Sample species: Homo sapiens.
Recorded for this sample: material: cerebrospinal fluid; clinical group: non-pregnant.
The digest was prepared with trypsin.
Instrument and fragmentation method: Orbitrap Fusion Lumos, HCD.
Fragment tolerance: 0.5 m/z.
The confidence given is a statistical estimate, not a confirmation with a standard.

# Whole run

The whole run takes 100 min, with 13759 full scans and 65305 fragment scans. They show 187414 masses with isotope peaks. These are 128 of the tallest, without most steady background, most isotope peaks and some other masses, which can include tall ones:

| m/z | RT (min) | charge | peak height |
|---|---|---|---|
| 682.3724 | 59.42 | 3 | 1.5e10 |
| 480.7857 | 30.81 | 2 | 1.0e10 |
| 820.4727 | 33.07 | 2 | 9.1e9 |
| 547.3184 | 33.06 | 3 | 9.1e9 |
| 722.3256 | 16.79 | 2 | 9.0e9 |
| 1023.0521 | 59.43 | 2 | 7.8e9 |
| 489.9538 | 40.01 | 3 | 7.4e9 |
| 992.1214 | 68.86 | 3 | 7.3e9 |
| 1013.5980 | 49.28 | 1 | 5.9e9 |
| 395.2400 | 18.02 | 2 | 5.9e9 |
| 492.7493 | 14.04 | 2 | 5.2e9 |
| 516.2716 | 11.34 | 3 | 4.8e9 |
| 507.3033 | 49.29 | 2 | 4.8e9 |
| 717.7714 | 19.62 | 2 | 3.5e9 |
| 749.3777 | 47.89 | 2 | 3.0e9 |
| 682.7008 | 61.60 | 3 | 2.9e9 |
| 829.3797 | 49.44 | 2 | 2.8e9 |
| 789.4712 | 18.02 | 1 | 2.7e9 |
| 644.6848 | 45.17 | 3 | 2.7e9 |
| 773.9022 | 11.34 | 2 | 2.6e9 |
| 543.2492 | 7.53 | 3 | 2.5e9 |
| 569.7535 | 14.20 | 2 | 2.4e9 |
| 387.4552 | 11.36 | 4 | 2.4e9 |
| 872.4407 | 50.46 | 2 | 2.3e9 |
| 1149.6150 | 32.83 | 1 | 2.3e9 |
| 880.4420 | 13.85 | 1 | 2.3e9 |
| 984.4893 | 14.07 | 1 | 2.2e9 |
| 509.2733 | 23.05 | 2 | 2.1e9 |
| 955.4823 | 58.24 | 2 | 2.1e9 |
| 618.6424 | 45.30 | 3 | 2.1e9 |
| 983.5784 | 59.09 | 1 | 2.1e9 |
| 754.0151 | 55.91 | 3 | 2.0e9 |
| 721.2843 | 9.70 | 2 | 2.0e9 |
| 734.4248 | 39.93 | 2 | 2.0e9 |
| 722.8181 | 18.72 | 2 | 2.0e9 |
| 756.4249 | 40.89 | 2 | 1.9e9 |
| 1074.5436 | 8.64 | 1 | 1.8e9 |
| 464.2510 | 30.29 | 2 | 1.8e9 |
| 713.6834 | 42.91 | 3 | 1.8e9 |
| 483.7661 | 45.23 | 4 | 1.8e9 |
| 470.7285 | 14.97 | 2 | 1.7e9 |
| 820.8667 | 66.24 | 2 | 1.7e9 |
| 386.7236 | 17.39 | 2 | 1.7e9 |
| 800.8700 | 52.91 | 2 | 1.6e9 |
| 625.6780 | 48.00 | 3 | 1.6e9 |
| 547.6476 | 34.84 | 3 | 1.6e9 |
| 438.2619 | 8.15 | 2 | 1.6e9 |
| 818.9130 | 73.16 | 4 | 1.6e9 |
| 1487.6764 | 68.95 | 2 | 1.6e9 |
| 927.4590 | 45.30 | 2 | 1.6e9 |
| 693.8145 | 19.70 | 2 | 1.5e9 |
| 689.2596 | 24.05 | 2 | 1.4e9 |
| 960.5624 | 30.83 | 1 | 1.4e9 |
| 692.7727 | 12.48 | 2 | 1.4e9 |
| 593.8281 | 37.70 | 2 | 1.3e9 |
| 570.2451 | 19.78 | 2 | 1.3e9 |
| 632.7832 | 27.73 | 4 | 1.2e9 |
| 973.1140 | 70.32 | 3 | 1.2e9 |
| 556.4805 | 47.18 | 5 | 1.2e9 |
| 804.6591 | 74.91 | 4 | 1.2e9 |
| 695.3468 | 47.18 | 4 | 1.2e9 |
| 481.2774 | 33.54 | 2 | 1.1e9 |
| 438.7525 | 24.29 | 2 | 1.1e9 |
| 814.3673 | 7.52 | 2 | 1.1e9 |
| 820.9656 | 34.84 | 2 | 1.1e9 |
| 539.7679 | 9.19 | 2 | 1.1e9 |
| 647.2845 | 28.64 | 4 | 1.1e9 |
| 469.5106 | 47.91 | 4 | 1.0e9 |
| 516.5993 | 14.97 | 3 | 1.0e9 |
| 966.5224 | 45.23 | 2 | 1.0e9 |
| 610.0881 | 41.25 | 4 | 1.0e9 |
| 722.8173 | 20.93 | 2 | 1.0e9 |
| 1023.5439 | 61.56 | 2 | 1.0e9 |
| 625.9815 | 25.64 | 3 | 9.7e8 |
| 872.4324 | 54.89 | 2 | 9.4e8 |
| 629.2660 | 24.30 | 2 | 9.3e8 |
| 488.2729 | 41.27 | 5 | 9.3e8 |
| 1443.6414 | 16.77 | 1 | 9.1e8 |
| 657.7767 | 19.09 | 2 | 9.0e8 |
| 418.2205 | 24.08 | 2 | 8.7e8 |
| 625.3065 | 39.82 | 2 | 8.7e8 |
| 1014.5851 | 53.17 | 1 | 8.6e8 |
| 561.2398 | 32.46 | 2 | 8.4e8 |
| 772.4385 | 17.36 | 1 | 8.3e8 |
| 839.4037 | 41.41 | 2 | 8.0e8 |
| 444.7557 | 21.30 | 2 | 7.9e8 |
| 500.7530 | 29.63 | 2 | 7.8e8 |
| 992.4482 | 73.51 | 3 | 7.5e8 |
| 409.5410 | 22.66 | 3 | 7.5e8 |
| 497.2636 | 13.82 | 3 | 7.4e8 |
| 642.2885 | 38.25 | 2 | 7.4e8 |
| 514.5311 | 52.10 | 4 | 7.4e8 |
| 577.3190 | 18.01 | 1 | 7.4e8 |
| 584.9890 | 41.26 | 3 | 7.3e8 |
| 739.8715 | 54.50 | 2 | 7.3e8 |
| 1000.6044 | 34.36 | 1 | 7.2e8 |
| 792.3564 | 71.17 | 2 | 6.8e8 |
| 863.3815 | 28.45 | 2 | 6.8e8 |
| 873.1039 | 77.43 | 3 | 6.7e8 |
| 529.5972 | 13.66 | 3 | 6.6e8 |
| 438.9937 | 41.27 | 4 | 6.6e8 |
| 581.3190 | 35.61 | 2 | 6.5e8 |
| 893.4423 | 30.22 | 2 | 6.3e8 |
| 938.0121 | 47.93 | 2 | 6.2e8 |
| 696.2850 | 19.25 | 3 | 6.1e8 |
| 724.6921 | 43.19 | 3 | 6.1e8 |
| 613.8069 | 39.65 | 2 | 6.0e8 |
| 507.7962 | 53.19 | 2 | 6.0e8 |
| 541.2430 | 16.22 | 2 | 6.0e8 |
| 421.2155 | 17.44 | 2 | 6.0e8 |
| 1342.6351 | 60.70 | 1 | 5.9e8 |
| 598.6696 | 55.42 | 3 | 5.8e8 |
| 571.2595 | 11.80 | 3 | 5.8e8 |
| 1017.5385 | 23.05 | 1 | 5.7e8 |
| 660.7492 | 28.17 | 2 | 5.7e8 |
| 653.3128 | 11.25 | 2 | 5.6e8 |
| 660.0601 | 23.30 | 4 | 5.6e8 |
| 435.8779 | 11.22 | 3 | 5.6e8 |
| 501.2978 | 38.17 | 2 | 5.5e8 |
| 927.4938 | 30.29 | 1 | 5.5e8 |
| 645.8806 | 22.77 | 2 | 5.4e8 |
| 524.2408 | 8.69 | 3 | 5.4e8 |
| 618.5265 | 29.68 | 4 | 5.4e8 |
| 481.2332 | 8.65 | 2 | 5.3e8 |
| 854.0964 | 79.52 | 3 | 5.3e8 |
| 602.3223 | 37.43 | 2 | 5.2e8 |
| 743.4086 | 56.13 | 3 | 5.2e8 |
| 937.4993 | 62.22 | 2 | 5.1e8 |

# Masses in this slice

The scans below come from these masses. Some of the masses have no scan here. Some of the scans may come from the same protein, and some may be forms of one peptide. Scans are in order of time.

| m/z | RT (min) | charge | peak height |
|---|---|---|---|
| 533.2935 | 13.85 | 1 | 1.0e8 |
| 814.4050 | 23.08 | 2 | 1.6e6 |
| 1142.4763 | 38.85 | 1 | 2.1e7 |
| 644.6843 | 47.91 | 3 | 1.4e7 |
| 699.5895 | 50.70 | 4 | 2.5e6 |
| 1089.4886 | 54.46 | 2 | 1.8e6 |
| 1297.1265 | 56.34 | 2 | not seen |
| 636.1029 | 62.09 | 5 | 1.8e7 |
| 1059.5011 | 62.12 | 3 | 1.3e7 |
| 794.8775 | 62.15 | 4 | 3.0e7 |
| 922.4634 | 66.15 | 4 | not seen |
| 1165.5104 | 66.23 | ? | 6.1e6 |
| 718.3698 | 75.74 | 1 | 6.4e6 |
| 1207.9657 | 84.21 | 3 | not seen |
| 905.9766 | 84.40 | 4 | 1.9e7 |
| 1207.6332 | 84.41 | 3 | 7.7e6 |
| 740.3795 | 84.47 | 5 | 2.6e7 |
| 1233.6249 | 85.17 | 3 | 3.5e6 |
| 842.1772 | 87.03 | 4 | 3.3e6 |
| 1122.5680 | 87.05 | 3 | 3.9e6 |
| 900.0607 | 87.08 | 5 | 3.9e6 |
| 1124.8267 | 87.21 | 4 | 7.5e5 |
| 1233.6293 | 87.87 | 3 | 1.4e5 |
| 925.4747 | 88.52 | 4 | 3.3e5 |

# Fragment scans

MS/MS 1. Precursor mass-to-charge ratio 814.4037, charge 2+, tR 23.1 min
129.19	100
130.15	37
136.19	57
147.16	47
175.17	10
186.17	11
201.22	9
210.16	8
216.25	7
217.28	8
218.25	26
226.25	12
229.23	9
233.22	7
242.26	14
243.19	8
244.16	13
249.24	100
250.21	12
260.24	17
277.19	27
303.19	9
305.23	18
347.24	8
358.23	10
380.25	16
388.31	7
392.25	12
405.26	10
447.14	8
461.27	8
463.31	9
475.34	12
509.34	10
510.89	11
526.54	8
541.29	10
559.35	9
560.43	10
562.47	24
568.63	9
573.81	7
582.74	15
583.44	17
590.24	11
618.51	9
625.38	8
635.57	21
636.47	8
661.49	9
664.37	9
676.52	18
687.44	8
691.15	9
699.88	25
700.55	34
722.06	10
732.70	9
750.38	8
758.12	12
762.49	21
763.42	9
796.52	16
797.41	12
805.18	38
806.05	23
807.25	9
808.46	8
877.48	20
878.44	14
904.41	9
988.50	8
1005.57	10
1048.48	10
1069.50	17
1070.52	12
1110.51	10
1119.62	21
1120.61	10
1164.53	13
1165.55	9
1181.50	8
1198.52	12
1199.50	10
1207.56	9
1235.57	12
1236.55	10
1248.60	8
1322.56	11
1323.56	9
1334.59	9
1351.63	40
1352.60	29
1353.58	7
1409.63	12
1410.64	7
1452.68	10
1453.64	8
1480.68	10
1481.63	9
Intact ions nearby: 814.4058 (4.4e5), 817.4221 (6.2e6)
Candidate peptides:
1. YICENQDSISSKLK (prob. 99%)
Assigned peaks:
129.19  y1-H2O
147.16  y1
242.26  y2-H2O
249.24  a2
260.24  y2
277.19  b2
380.25  b3
388.31  y3
475.34  y4
509.34  b4
560.43  y10++
562.47  y5
762.49  y7
763.42  y7 iso1
805.18  precursor-H2O++
877.48  y8
988.50  y9-NH3
1005.57  y9
1048.48  b9-H2O
1119.62  y10
1120.61  y10 iso1
1248.60  y11
1351.63  y12
1352.60  y12 iso1

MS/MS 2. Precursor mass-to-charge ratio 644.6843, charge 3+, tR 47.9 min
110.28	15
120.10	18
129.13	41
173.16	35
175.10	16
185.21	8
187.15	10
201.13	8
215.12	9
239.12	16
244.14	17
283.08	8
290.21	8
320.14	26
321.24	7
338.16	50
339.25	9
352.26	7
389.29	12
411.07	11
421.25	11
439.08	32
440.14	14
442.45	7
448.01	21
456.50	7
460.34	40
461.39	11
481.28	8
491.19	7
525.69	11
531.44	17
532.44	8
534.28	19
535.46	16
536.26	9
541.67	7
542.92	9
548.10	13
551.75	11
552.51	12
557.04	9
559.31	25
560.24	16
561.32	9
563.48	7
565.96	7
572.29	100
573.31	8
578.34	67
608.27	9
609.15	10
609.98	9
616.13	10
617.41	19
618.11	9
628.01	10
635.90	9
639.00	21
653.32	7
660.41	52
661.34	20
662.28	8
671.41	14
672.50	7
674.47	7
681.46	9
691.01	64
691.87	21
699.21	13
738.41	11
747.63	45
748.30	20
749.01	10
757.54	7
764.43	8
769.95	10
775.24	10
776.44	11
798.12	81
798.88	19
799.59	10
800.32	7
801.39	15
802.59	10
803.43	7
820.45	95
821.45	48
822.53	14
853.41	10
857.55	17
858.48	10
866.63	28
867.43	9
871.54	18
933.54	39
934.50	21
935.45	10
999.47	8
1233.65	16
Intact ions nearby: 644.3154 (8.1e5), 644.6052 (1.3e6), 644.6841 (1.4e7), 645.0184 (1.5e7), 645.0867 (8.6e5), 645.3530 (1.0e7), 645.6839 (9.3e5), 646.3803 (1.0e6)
Candidate peptides:
1. SLHTLFGDKLC[Carbamidomethyl]TVATLR (prob. 99%)
Assigned peaks:
120.10  imm(F)
173.16  a2
175.10  y1
201.13  b2
320.14  b3-H2O
338.16  b3
389.29  y3
421.25  b4-H2O
439.08  b4
460.34  y4
461.39  y4 iso1
491.19  b9-H2O++
531.44  y9++
534.28  b5-H2O
557.04  b10++
559.31  y5
578.34  y15+++
617.41  y11++
628.01  b11-H2O++
639.00  precursor-H2O+++
660.41  y6
661.34  y6 iso1
671.41  a6
691.01  y12++
738.41  b7-H2O or y13-H2O++
747.63  y13++
798.12  y14++
820.45  y7
821.45  y7 iso1
853.41  b8-H2O
866.63  y15++
933.54  y8
934.50  y8 iso1
999.47  b9
1233.65  y11

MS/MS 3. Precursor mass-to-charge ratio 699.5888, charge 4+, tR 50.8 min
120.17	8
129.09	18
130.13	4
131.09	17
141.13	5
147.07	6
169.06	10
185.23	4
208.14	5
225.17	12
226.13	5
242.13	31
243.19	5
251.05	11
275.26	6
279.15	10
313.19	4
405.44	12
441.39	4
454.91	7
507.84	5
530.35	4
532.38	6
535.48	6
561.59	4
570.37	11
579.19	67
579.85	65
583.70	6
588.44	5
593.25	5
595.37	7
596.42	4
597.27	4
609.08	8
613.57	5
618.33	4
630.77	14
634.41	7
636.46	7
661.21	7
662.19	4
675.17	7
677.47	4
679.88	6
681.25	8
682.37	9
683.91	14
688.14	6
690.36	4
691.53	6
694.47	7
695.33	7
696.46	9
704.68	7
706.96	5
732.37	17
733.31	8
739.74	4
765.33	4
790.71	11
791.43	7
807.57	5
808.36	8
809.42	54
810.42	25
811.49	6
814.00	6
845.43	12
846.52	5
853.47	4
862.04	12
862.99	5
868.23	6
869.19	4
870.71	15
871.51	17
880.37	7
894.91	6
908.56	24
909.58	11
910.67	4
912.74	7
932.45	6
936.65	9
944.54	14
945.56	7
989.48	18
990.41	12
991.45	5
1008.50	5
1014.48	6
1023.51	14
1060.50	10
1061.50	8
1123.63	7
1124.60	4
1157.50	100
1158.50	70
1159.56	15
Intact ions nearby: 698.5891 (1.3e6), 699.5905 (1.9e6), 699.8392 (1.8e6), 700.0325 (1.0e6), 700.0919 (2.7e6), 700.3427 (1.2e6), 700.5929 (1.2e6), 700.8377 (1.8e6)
Candidate peptides:
1. LVRPEVDVM[Oxidation]C[Carbamidomethyl]TAFHDNEETFLKK picked at isotope +1 (prob. 25%)
2. LVRPEVDVM[Oxidation]C[Carbamidomethyl]TAFHDN[Deamidated]EETFLKK (prob. 10%)
Assigned peaks, taking the likeliest candidate:
120.17  imm(F)
129.09  y1-H2O
147.07  y1
275.26  y2
405.44  b7++
535.48  y4
595.37  b5
630.77  y10++
636.46  y5
765.33  y6
790.71  y13++
791.43  b7-H2O
809.42  b7
810.42  b7 iso1
870.71  y14++
908.56  b8
909.58  b8 iso1
1008.50  y8
1123.63  y9
1124.60  y9 iso1

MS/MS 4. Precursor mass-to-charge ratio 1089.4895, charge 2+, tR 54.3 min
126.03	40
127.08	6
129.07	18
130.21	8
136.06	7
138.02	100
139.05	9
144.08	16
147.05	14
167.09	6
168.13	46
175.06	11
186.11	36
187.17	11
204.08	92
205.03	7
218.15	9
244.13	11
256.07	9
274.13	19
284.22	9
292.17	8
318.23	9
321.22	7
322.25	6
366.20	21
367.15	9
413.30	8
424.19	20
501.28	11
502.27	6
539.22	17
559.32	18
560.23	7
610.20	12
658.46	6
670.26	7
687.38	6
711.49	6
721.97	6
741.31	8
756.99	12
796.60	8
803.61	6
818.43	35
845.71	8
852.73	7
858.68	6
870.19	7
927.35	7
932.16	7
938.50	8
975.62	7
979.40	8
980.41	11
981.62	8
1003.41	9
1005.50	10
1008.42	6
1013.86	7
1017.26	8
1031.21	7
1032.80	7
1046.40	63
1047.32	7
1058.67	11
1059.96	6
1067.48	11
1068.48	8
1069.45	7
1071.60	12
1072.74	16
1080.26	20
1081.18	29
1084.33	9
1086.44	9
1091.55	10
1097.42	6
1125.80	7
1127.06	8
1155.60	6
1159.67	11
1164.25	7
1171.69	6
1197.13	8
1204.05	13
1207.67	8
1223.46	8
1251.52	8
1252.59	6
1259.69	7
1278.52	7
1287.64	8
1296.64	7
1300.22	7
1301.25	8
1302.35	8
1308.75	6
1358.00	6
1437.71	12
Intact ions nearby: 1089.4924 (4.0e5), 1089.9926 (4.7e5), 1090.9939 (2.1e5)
Candidate peptides:
1. LCTVATLRETYGEMADCCAK (prob. 99%)
Assigned peaks:
129.07  y1-H2O
136.06  imm(Y)
147.05  y1
218.15  y2
318.23  b3
321.22  y3
424.19  y4
539.22  y5
610.20  y6
741.31  y7
870.19  y8
927.35  y9
1071.60  b10-NH3
1251.52  b11
1252.59  b11 iso1
1308.75  b12
1437.71  b13

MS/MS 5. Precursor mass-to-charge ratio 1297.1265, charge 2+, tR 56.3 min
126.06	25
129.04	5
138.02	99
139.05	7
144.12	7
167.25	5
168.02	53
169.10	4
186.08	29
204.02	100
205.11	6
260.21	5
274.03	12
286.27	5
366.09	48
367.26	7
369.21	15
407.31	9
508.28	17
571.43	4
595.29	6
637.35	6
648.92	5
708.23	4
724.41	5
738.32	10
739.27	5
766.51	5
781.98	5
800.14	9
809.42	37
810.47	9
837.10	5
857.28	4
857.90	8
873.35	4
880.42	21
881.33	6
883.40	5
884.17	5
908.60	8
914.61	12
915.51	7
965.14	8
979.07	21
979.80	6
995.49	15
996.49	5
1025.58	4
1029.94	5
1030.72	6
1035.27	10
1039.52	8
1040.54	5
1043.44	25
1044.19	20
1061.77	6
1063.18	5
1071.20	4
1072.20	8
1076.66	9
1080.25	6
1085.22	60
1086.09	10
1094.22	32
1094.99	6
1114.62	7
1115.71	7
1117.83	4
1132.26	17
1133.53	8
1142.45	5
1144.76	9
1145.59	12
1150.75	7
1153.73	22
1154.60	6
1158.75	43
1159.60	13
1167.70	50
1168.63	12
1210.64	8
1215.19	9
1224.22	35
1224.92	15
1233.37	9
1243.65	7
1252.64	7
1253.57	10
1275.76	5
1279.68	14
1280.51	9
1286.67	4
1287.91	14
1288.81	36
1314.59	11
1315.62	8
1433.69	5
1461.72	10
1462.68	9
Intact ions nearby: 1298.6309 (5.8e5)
Candidate peptides:
1. LVRPEVDVMCTAFHDNEETFLK (prob. 99%)
Assigned peaks:
129.04  y1-H2O
260.21  y2
369.21  b3
407.31  y3
508.28  y4
595.29  b5
637.35  y5
766.51  y6
800.14  b14++
809.42  b7
810.47  b7 iso1
880.42  y7
881.33  y7 iso1
908.60  b8
914.61  b16++
979.07  b17++
995.49  y8
996.49  y8 iso1
1039.52  b9
1040.54  b9 iso1
1043.44  b18++
1094.22  b19++
1142.45  b10
1167.70  b20++
1224.22  b21++
1243.65  b11
1279.68  y10
1280.51  y10 iso1
1286.67  a12
1287.91  precursor-H2O++
1314.59  b12
1315.62  b12 iso1
1461.72  b13
1462.68  b13 iso1

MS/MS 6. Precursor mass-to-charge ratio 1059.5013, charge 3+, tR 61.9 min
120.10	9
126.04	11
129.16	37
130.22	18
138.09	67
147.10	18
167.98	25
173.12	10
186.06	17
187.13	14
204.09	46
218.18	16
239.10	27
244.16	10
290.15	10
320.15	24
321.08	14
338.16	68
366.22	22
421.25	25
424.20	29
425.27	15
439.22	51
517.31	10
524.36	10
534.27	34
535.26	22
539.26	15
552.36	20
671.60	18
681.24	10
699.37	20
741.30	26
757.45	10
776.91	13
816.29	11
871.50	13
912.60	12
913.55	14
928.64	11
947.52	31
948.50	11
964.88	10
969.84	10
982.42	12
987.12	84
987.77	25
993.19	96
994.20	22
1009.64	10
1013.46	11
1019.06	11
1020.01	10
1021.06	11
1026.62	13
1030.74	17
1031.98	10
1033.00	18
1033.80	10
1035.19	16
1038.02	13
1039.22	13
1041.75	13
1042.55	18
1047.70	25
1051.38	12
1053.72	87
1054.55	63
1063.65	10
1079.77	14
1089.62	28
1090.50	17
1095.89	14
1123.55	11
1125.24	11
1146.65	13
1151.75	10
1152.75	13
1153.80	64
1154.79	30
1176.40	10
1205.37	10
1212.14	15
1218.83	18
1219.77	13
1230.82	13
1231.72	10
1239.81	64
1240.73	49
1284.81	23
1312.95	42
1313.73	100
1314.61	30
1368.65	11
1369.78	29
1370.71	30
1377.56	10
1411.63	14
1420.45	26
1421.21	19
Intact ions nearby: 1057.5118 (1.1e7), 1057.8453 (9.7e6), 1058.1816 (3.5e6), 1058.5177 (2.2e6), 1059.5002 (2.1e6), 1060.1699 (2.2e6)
Against scan 4, this peptide measures about 998.52 Da heavier. The peaks in common include that scan's y1, y2, y4, y5 and y7.
Candidate peptides:
1. SLHTLFGDKLCTVATLRETYGEMADCCAK (prob. 99%)
Assigned peaks:
120.10  imm(F)
129.16  y1-H2O
147.10  y1
173.12  a2
218.18  y2
320.15  b3-H2O
338.16  b3
421.25  b4-H2O
424.20  y4
439.22  b4
534.27  b5-H2O
539.26  y5
552.36  b5
699.37  b6
741.30  y7
871.50  b8
947.52  y26+++
987.12  b27+++ or y27-H2O+++
993.19  y27+++ or b18++
1030.74  y28+++
1033.00  y19++
1053.72  precursor-H2O+++
1089.62  y20++
1153.80  y21++
1218.83  b22++
1239.81  y23++
1312.95  y24++
1369.78  y25++
1377.56  b25++

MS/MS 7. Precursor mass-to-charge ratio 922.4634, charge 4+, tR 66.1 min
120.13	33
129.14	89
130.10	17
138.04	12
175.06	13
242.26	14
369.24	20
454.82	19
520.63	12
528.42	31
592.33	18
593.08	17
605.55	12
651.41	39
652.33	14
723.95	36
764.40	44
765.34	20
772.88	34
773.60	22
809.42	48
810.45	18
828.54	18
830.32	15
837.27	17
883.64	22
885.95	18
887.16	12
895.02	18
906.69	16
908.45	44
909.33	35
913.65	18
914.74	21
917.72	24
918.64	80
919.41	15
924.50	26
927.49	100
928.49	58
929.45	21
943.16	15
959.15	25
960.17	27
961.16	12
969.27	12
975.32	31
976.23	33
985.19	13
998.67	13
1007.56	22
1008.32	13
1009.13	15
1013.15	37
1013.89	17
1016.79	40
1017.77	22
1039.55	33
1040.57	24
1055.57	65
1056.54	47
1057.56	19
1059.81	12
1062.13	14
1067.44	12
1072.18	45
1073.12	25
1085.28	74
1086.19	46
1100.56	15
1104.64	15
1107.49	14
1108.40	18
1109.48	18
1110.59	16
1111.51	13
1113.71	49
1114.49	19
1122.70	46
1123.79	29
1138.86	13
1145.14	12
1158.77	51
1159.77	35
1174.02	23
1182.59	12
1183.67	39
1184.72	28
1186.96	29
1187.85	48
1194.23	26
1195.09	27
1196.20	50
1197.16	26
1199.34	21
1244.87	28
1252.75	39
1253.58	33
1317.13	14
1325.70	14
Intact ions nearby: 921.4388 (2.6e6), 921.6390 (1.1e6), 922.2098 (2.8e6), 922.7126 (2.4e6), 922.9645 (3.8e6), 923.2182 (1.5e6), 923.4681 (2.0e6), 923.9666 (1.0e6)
Relative to scan 5, this peptide measures about 1093.59 Da heavier. Shared peaks include scan 5's b3, b7, b8 and b9.
Candidate peptides:
1. LVRPEVDVMC[Carbamidomethyl]TAFHDNEETFLKKYLYEIAR (prob. 99%)
Assigned peaks:
120.13  imm(F)
175.06  y1
369.24  b3
454.82  b8++
528.42  y8++
592.33  y9++
651.41  y5
652.33  y5 iso1
723.95  y17+++
764.40  y6
765.34  y6 iso1
772.88  y18+++ or y12++
809.42  b7
810.45  b7 iso1
828.54  b14++
885.95  b15++
908.45  b8
927.49  y7
928.49  y7 iso1
943.16  b16++
959.15  y15++
975.32  b24+++
998.67  b17-H2O++ or y24+++
1007.56  b17++ or y16-H2O++
1013.15  b25+++
1016.79  y16++
1039.55  b9
1040.57  b9 iso1
1055.57  y8
1056.54  y8 iso1
1072.18  b18++
1085.28  y17++
1122.70  b19++
1158.77  y18++
1182.59  b10-NH3
1183.67  y9
1184.72  y9 iso1
1194.23  y19++
1196.20  b20++
1244.87  y20++
1252.75  b21++
1317.13  b22++

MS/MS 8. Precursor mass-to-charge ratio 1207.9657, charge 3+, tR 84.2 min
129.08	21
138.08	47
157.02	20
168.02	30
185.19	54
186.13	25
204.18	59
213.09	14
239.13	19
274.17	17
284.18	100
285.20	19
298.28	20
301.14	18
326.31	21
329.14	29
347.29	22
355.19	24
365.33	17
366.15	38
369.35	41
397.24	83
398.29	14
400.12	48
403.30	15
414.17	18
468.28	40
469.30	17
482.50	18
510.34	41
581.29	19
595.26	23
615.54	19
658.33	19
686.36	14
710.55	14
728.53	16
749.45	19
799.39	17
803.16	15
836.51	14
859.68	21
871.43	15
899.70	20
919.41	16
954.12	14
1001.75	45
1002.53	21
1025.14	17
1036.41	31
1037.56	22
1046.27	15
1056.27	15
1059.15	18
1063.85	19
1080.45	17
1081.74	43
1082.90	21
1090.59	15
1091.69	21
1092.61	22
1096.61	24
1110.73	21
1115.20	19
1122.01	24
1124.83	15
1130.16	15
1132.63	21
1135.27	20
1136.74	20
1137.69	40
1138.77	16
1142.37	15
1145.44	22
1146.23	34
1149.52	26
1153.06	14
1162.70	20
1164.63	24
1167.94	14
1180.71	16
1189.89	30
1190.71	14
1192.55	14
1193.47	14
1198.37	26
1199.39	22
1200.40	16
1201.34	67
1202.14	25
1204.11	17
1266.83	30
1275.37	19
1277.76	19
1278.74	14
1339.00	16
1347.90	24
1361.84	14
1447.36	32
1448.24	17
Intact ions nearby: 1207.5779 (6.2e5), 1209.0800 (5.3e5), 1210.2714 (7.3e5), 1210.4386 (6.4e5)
Candidate peptides:
1. ALVLIAFAQYLQQC[Carbamidomethyl]PFEDHVKLVNEVTEFAK picked at isotope +1 (prob. 85%)
Assigned peaks:
129.08  y1-H2O
157.02  a2
185.19  b2
284.18  b3
298.28  y5++
365.33  y3
397.24  b4
398.29  b4 iso1
510.34  b5
581.29  b6
595.26  y5
728.53  b7
799.39  b8
919.41  y8-H2O
1001.75  y17++
1036.41  y9
1037.56  y9 iso1
1081.74  y18++
1090.59  b10
1145.44  y19++
1149.52  y10
1277.76  y11
1278.74  y11 iso1
1347.90  y22++
1447.36  y24++

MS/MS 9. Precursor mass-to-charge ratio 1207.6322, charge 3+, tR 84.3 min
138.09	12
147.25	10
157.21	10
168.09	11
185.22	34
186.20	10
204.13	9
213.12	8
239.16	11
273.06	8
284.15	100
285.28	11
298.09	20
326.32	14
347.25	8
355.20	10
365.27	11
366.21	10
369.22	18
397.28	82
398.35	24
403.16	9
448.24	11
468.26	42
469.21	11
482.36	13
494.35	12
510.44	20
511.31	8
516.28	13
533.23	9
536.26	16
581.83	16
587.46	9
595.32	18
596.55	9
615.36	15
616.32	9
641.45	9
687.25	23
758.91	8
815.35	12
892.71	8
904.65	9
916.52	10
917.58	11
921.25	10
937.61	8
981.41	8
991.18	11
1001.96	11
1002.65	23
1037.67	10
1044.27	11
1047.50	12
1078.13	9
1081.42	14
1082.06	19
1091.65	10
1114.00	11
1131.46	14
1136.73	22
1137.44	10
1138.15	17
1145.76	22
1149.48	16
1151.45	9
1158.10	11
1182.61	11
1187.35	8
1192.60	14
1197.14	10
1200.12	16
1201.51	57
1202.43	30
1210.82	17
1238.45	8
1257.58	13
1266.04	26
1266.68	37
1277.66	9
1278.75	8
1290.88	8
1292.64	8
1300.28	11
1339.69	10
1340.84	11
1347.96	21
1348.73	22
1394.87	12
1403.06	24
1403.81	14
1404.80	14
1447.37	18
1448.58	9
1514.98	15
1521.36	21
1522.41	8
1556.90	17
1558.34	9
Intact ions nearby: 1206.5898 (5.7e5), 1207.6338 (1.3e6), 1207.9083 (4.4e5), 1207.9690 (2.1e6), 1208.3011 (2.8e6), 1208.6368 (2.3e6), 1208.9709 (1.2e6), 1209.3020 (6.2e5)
Candidate peptides:
1. ALVLIAFAQYLQQC[Carbamidomethyl]PFEDHVKLVNEVTEFAK (prob. 99%)
Assigned peaks:
147.25  y1
157.21  a2
185.22  b2
284.15  b3
347.25  y3-H2O
365.27  y3
397.28  b4
398.35  b4 iso1
482.36  a5
494.35  y4
510.44  b5
511.31  b5 iso1
595.32  y5
937.61  y8
1145.76  y19++
1149.48  y10
1201.51  precursor-H2O+++
1266.04  y21++
1277.66  y11
1278.75  y11 iso1
1347.96  y22++
1447.37  y24++

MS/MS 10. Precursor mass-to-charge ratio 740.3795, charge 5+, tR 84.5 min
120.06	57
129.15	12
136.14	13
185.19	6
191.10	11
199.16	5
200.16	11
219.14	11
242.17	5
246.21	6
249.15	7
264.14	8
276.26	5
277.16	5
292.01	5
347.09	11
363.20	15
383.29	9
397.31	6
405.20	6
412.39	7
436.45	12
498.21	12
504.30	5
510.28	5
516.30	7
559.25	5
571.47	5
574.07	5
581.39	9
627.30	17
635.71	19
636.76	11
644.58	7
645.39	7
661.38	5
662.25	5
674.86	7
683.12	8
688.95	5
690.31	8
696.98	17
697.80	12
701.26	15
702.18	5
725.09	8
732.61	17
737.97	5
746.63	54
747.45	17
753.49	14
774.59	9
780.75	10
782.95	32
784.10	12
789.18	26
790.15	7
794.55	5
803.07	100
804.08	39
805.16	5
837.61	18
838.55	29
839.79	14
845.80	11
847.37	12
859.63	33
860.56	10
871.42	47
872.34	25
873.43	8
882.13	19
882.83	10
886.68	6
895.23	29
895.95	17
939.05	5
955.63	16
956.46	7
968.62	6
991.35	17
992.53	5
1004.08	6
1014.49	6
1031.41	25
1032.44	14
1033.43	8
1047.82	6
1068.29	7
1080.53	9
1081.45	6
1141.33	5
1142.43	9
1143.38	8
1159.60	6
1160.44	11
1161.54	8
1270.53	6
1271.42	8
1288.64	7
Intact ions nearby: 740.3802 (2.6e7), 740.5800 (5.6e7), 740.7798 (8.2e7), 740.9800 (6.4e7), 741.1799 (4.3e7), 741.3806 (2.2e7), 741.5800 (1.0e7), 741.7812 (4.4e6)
Candidate peptides:
1. FKDLGEENFKALVLIAFAQYLQQC[Carbamidomethyl]PFEDHVK (prob. 99%)
Assigned peaks:
120.06  imm(F)
129.15  y1-H2O
136.14  imm(Y)
246.21  y2
276.26  b2
363.20  a3
383.29  y3
436.45  y7++
498.21  y4
504.30  b4
516.30  y8++
627.30  y5
690.31  b6
696.98  b12++
746.63  b13++
774.59  y6
803.07  b14++
847.37  b22+++
859.63  b15++
871.42  y7
872.34  y7 iso1
882.13  y14++
895.23  b16++
955.63  y15++
968.62  b17++
991.35  y16++
1004.08  b18++
1014.49  y8-NH3
1031.41  y8
1032.44  y8 iso1
1068.29  b19++
1080.53  b9
1081.45  b9 iso1
1142.43  y9-NH3
1143.38  y9-NH3 iso1
1159.60  y9

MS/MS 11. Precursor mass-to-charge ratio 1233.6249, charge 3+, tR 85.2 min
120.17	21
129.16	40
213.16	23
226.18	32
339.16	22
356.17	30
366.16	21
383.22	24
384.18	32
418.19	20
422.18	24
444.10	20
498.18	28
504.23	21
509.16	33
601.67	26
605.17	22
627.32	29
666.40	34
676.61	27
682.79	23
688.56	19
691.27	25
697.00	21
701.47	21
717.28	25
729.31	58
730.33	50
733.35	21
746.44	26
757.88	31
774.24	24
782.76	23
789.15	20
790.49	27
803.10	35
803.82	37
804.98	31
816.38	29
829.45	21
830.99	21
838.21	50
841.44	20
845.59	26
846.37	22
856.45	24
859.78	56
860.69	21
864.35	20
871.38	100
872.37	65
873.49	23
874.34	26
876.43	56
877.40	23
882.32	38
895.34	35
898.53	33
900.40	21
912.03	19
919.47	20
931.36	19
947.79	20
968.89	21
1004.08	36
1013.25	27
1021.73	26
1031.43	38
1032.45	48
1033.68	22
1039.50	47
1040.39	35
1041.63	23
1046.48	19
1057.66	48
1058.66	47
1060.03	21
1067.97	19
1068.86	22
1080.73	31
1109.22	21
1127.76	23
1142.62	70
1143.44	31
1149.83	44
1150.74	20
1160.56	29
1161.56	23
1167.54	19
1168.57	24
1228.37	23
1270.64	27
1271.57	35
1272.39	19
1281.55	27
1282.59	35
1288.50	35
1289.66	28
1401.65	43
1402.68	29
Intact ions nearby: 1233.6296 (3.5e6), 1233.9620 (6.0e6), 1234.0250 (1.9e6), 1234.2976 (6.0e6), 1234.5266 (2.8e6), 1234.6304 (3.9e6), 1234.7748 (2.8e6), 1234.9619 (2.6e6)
Against scan 10, this peptide measures about 0.99 Da heavier. The peaks in common include scan 10's b16++, b17++, y3, y4, y5, y6, y7 and y8.
Candidate peptides:
1. FKDLGEENFKALVLIAFAQYLQQ[Deamidated]C[Carbamidomethyl]PFEDHVK (prob. 80%)
2. FKDLGEENFKALVLIAFAQYLQ[Deamidated]QC[Carbamidomethyl]PFEDHVK (prob. 15%)
Assigned peaks, taking the likeliest candidate:
129.16  y1-H2O
366.16  y3-NH3
383.22  y3
498.18  y4
504.23  b4
627.32  y5
697.00  b12++
701.47  y11++
746.44  b13++
774.24  y6
803.10  b14++
859.78  b15++
871.38  y7
872.37  y7 iso1
895.34  b16++
968.89  b17++
1004.08  b18++ or y25+++
1031.43  y8
1067.97  b19++ or b27+++
1149.83  b20++
1160.56  y9
1161.56  y9 iso1
1270.64  b22++ or y10-H2O
1288.50  y10
1289.66  y10 iso1
1401.65  y11
1402.68  y11 iso1

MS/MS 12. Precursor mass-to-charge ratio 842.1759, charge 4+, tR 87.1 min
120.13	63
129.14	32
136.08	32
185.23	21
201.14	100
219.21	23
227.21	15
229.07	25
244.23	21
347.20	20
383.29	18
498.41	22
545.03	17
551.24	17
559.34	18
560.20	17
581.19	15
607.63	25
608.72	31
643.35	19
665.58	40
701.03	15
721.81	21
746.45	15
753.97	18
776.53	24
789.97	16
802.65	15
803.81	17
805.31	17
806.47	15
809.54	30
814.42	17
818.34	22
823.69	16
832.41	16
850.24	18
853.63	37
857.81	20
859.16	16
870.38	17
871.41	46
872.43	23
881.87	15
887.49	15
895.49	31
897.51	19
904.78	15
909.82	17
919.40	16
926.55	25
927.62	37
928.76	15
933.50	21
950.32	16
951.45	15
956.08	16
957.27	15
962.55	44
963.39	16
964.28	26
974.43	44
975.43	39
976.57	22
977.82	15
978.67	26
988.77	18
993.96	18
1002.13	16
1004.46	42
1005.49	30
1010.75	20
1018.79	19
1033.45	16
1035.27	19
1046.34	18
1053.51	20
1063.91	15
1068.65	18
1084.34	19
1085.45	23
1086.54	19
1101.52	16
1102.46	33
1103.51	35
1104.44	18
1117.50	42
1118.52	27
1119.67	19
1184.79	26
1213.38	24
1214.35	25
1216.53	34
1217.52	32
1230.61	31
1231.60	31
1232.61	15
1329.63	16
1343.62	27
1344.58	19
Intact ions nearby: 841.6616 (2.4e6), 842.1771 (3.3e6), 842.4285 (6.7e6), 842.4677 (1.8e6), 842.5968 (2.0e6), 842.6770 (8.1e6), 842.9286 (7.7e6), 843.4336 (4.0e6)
Candidate peptides:
1. DLGEENFKALVLIAFAQYLQQCPFEDHVK (prob. 99%)
Assigned peaks:
120.13  imm(F)
129.14  y1-H2O
136.08  imm(Y)
201.14  a2
229.07  b2
383.29  y3
559.34  b10++
608.72  b11++
665.58  b12++
753.97  y12++
805.31  b7
853.63  y14++
871.41  y7
872.43  y7 iso1
933.50  b8
962.55  y16++
974.43  y8
1004.46  b9
1005.49  b9 iso1
1068.65  b19++
1085.45  y9-NH3
1086.54  y9-NH3 iso1
1102.46  y9
1117.50  b10
1118.52  b10 iso1
1216.53  b11
1217.52  b11 iso1
1230.61  y10
1329.63  b12
1343.62  y11
1344.58  y11 iso1

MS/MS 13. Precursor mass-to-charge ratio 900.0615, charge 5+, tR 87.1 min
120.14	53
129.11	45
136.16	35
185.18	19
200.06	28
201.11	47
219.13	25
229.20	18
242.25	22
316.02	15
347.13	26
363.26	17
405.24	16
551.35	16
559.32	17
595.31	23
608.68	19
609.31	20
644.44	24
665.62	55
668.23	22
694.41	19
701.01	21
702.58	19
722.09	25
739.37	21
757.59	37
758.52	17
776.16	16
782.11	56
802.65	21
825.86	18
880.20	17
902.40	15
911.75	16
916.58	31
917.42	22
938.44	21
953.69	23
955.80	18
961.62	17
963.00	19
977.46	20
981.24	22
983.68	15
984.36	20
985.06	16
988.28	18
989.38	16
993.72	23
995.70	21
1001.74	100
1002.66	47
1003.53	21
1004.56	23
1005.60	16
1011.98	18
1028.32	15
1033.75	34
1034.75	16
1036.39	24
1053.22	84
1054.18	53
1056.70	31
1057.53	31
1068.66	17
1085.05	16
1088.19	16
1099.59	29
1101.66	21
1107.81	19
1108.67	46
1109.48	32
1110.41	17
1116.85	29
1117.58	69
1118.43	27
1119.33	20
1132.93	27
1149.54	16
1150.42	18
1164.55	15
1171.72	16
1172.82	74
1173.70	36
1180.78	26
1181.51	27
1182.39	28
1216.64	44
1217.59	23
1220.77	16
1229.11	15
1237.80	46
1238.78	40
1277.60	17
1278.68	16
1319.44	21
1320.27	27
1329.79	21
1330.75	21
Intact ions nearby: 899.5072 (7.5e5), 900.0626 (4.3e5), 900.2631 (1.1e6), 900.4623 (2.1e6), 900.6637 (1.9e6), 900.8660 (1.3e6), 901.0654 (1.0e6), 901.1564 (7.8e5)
Against scan 9, this peptide measures about 875.40 Da heavier. Shared peaks include that scan's y5, y10 and y11.
Candidate peptides:
1. DLGEENFKALVLIAFAQYLQQCPFEDHVKLVNEVTEFAK (prob. 90%)
Assigned peaks:
120.14  imm(F)
129.11  y1-H2O
136.16  imm(Y)
201.11  a2
229.20  b2
559.32  b10++
595.31  y5
665.62  b12++
694.41  y6
722.09  b13++
757.59  b14++ or y13++
1001.74  y17++
1004.56  b9
1005.60  b9 iso1
1036.39  y9
1053.22  y18++
1056.70  y27+++
1068.66  b19++
1099.59  b10-H2O
1116.85  b29+++ or y19++
1117.58  b10
1118.43  b10 iso1
1132.93  b20++
1149.54  y10
1216.64  b11
1217.59  b11 iso1
1237.80  y21++
1277.60  y11
1278.68  y11 iso1
1319.44  y22++
1329.79  b12
1330.75  b12 iso1

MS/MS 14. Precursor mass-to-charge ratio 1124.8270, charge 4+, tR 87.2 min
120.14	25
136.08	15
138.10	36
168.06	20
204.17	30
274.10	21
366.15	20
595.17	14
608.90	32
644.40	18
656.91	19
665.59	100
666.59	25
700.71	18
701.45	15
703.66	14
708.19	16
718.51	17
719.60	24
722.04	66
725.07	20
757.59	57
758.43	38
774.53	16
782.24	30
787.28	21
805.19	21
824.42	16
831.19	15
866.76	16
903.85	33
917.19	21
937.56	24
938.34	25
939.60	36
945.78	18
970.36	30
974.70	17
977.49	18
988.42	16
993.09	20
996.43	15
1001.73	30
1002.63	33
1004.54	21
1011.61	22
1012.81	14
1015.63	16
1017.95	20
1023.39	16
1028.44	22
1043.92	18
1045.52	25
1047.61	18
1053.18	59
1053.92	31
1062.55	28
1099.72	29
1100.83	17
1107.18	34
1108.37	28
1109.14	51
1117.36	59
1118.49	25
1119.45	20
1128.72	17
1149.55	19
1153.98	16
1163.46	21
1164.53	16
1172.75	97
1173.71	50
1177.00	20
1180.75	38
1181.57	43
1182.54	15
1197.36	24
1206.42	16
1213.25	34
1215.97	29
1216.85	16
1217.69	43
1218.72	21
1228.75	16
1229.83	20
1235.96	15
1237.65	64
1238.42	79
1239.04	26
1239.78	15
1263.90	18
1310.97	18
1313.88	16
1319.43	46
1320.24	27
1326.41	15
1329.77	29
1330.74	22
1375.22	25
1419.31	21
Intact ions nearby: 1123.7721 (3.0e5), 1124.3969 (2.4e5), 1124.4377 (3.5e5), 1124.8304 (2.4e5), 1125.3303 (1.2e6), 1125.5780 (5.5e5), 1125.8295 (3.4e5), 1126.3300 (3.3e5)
The same neutral mass as scan 13, at another charge and at about the same time. Recurring here: that scan's b12++, b13++, y5, y10, y17++, y18++, y21++ and y22++.
Candidate peptides:
1. DLGEENFKALVLIAFAQYLQQCPFEDHVKLVNEVTEFAK (prob. 90%)
Assigned peaks:
120.14  imm(F)
136.08  imm(Y)
595.17  y5
608.90  b11++
665.59  b12++
722.04  b13++
757.59  b14++ or y13++
787.28  b7-H2O
805.19  b7
831.19  b15++
866.76  b16++
937.56  y8
1001.73  y17++
1004.54  b9
1053.18  y18++
1117.36  y19++ or b10
1149.55  y10
1181.57  y20++
1237.65  y21++
1319.43  y22++
1329.77  b12
1330.74  b12 iso1

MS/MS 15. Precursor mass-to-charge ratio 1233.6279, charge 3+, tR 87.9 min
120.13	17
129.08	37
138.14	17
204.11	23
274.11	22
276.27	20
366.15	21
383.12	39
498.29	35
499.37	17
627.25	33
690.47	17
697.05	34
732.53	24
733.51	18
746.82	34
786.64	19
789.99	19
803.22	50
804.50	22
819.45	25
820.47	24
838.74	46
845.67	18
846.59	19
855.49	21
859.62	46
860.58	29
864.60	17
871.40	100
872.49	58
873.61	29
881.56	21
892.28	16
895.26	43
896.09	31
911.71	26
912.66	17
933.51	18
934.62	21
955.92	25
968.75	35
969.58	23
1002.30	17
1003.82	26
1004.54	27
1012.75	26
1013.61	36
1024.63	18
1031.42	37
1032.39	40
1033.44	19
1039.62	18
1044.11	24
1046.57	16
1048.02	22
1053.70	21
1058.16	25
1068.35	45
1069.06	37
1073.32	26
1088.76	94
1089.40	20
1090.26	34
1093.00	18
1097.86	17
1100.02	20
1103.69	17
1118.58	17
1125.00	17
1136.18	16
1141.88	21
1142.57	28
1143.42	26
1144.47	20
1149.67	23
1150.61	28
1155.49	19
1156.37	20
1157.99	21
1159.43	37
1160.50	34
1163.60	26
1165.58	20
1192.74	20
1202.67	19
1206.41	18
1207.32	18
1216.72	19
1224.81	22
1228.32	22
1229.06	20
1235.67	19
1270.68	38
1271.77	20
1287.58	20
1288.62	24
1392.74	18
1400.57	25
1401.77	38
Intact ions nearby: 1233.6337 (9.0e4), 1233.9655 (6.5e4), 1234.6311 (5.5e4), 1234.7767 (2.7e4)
Candidate peptides:
1. FKDLGEENFKALVLIAFAQYLQQC[Carbamidomethyl]PFEDHVK picked at isotope +1 (prob. 45%)
2. FKDLGEENFKALVLIAFAQYLQ[Deamidated]QC[Carbamidomethyl]PFEDHVK (prob. 20%)
3. FKDLGEENFKALVLIAFAQYLQQ[Deamidated]C[Carbamidomethyl]PFEDHVK (prob. 10%)
4. FKDLGEENFKALVLIAFAQ[Deamidated]YLQQC[Carbamidomethyl]PFEDHVK (prob. 5%)
Assigned peaks, taking the likeliest candidate:
120.13  imm(F)
129.08  y1-H2O
276.27  b2
366.15  y3-NH3
383.12  y3
498.29  y4
627.25  y5
697.05  b12++
746.82  b13++
803.22  b14++
819.45  b7
846.59  y13++
859.62  b15++
871.40  y7
872.49  y7 iso1
895.26  b16++
933.51  b8
955.92  y15++
968.75  b17++
1004.54  b18++
1031.42  y8
1068.35  b19++
1149.67  b20++
1159.43  y9
1160.50  y9 iso1
1206.41  b21++
1270.68  b22++
1287.58  y10
1392.74  b12
1400.57  y11

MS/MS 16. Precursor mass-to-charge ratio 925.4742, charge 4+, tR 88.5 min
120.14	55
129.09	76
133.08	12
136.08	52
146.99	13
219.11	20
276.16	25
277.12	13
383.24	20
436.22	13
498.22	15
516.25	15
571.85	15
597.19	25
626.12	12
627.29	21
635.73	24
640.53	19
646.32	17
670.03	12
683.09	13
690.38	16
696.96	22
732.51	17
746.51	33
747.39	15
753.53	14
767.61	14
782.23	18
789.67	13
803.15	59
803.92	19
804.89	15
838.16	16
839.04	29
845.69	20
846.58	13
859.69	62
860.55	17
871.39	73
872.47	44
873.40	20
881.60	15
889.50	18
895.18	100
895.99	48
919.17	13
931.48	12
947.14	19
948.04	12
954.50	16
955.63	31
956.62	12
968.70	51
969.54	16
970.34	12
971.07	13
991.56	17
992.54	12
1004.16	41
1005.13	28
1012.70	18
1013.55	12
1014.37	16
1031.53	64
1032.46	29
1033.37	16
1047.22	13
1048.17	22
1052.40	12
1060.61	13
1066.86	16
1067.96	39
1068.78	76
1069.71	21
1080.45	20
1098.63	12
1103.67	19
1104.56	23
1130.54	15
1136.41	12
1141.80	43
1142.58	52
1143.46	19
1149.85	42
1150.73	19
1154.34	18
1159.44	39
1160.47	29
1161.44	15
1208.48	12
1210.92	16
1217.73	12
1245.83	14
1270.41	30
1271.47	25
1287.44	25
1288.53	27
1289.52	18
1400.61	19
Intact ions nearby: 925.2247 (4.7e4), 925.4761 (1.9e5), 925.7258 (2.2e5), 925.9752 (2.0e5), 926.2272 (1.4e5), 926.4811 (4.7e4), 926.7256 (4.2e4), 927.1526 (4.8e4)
Candidate peptides:
1. FKDLGEENFKALVLIAFAQYLQQC[Carbamidomethyl]PFEDHVK picked at isotope +1 (prob. 85%)
Assigned peaks:
120.14  imm(F)
129.09  y1-H2O
136.08  imm(Y)
146.99  y1
276.16  b2
383.24  y3
498.22  y4
627.29  y5
690.38  b6
696.96  b12++
746.51  b13++
803.15  b14++
859.69  b15++
871.39  y7
872.47  y7 iso1
895.18  b16++
955.63  y15++
968.70  b17++
1004.16  b18++
1014.37  y8-NH3
1031.53  y8
1032.46  y8 iso1
1067.96  b19++
1080.45  b9
1141.80  y29+++
1149.85  b20++
1159.44  y9
1160.47  y9 iso1
1208.48  b10
1245.83  y21++
1287.44  y10
1400.61  y11

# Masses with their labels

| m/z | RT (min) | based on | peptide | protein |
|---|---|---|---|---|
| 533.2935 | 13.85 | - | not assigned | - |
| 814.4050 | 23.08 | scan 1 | YICENQDSISSKLK | ALB |
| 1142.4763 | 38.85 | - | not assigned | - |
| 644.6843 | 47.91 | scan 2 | SLHTLFGDKLC[Carbamidomethyl]TVATLR | ALB |
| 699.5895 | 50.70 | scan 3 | LVRPEVDVM[Oxidation]C[Carbamidomethyl]TAFHDNEETFLKK picked at isotope +1 (only a guess) | ALB, if the peptide is right |
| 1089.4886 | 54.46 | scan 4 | LCTVATLRETYGEMADCCAK | ALB |
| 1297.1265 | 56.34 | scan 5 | LVRPEVDVMCTAFHDNEETFLK | ALB |
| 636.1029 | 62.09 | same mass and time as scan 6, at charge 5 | SLHTLFGDKLCTVATLRETYGEMADCCAK | ALB |
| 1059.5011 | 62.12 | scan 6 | SLHTLFGDKLCTVATLRETYGEMADCCAK | ALB |
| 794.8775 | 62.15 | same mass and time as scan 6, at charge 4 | SLHTLFGDKLCTVATLRETYGEMADCCAK | ALB |
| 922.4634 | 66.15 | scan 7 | LVRPEVDVMC[Carbamidomethyl]TAFHDNEETFLKKYLYEIAR | ALB |
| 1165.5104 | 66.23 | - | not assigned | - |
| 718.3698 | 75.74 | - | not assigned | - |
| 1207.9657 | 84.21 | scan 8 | ALVLIAFAQYLQQC[Carbamidomethyl]PFEDHVKLVNEVTEFAK picked at isotope +1 | ALB |
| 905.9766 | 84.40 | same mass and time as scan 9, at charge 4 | ALVLIAFAQYLQQC[Carbamidomethyl]PFEDHVKLVNEVTEFAK | ALB |
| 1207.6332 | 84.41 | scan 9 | ALVLIAFAQYLQQC[Carbamidomethyl]PFEDHVKLVNEVTEFAK | ALB |
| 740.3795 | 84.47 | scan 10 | FKDLGEENFKALVLIAFAQYLQQC[Carbamidomethyl]PFEDHVK | ALB |
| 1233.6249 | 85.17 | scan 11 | FKDLGEENFKALVLIAFAQYLQQ[Deamidated]C[Carbamidomethyl]PFEDHVK (site uncertain) | ALB |
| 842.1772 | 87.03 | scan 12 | DLGEENFKALVLIAFAQYLQQCPFEDHVK | ALB |
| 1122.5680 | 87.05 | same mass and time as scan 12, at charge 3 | DLGEENFKALVLIAFAQYLQQCPFEDHVK | ALB |
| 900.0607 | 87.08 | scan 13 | DLGEENFKALVLIAFAQYLQQCPFEDHVKLVNEVTEFAK | ALB |
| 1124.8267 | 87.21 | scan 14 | DLGEENFKALVLIAFAQYLQQCPFEDHVKLVNEVTEFAK | ALB |
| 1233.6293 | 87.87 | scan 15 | FKDLGEENFKALVLIAFAQYLQQC[Carbamidomethyl]PFEDHVK picked at isotope +1 (modification uncertain) | ALB |
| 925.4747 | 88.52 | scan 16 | FKDLGEENFKALVLIAFAQYLQQC[Carbamidomethyl]PFEDHVK picked at isotope +1 | ALB |

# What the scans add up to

- Scans 1, 2, 4, 5, 6, 7, 8, 9, 10, 11, 12, 13, 14, 15 and 16: 10 peptides of Albumin (ALB, P02768). These scans cover residues 35-75, 89-117, 139-168 and 287-300 of its 609 residues. Scan 3 may belong here too.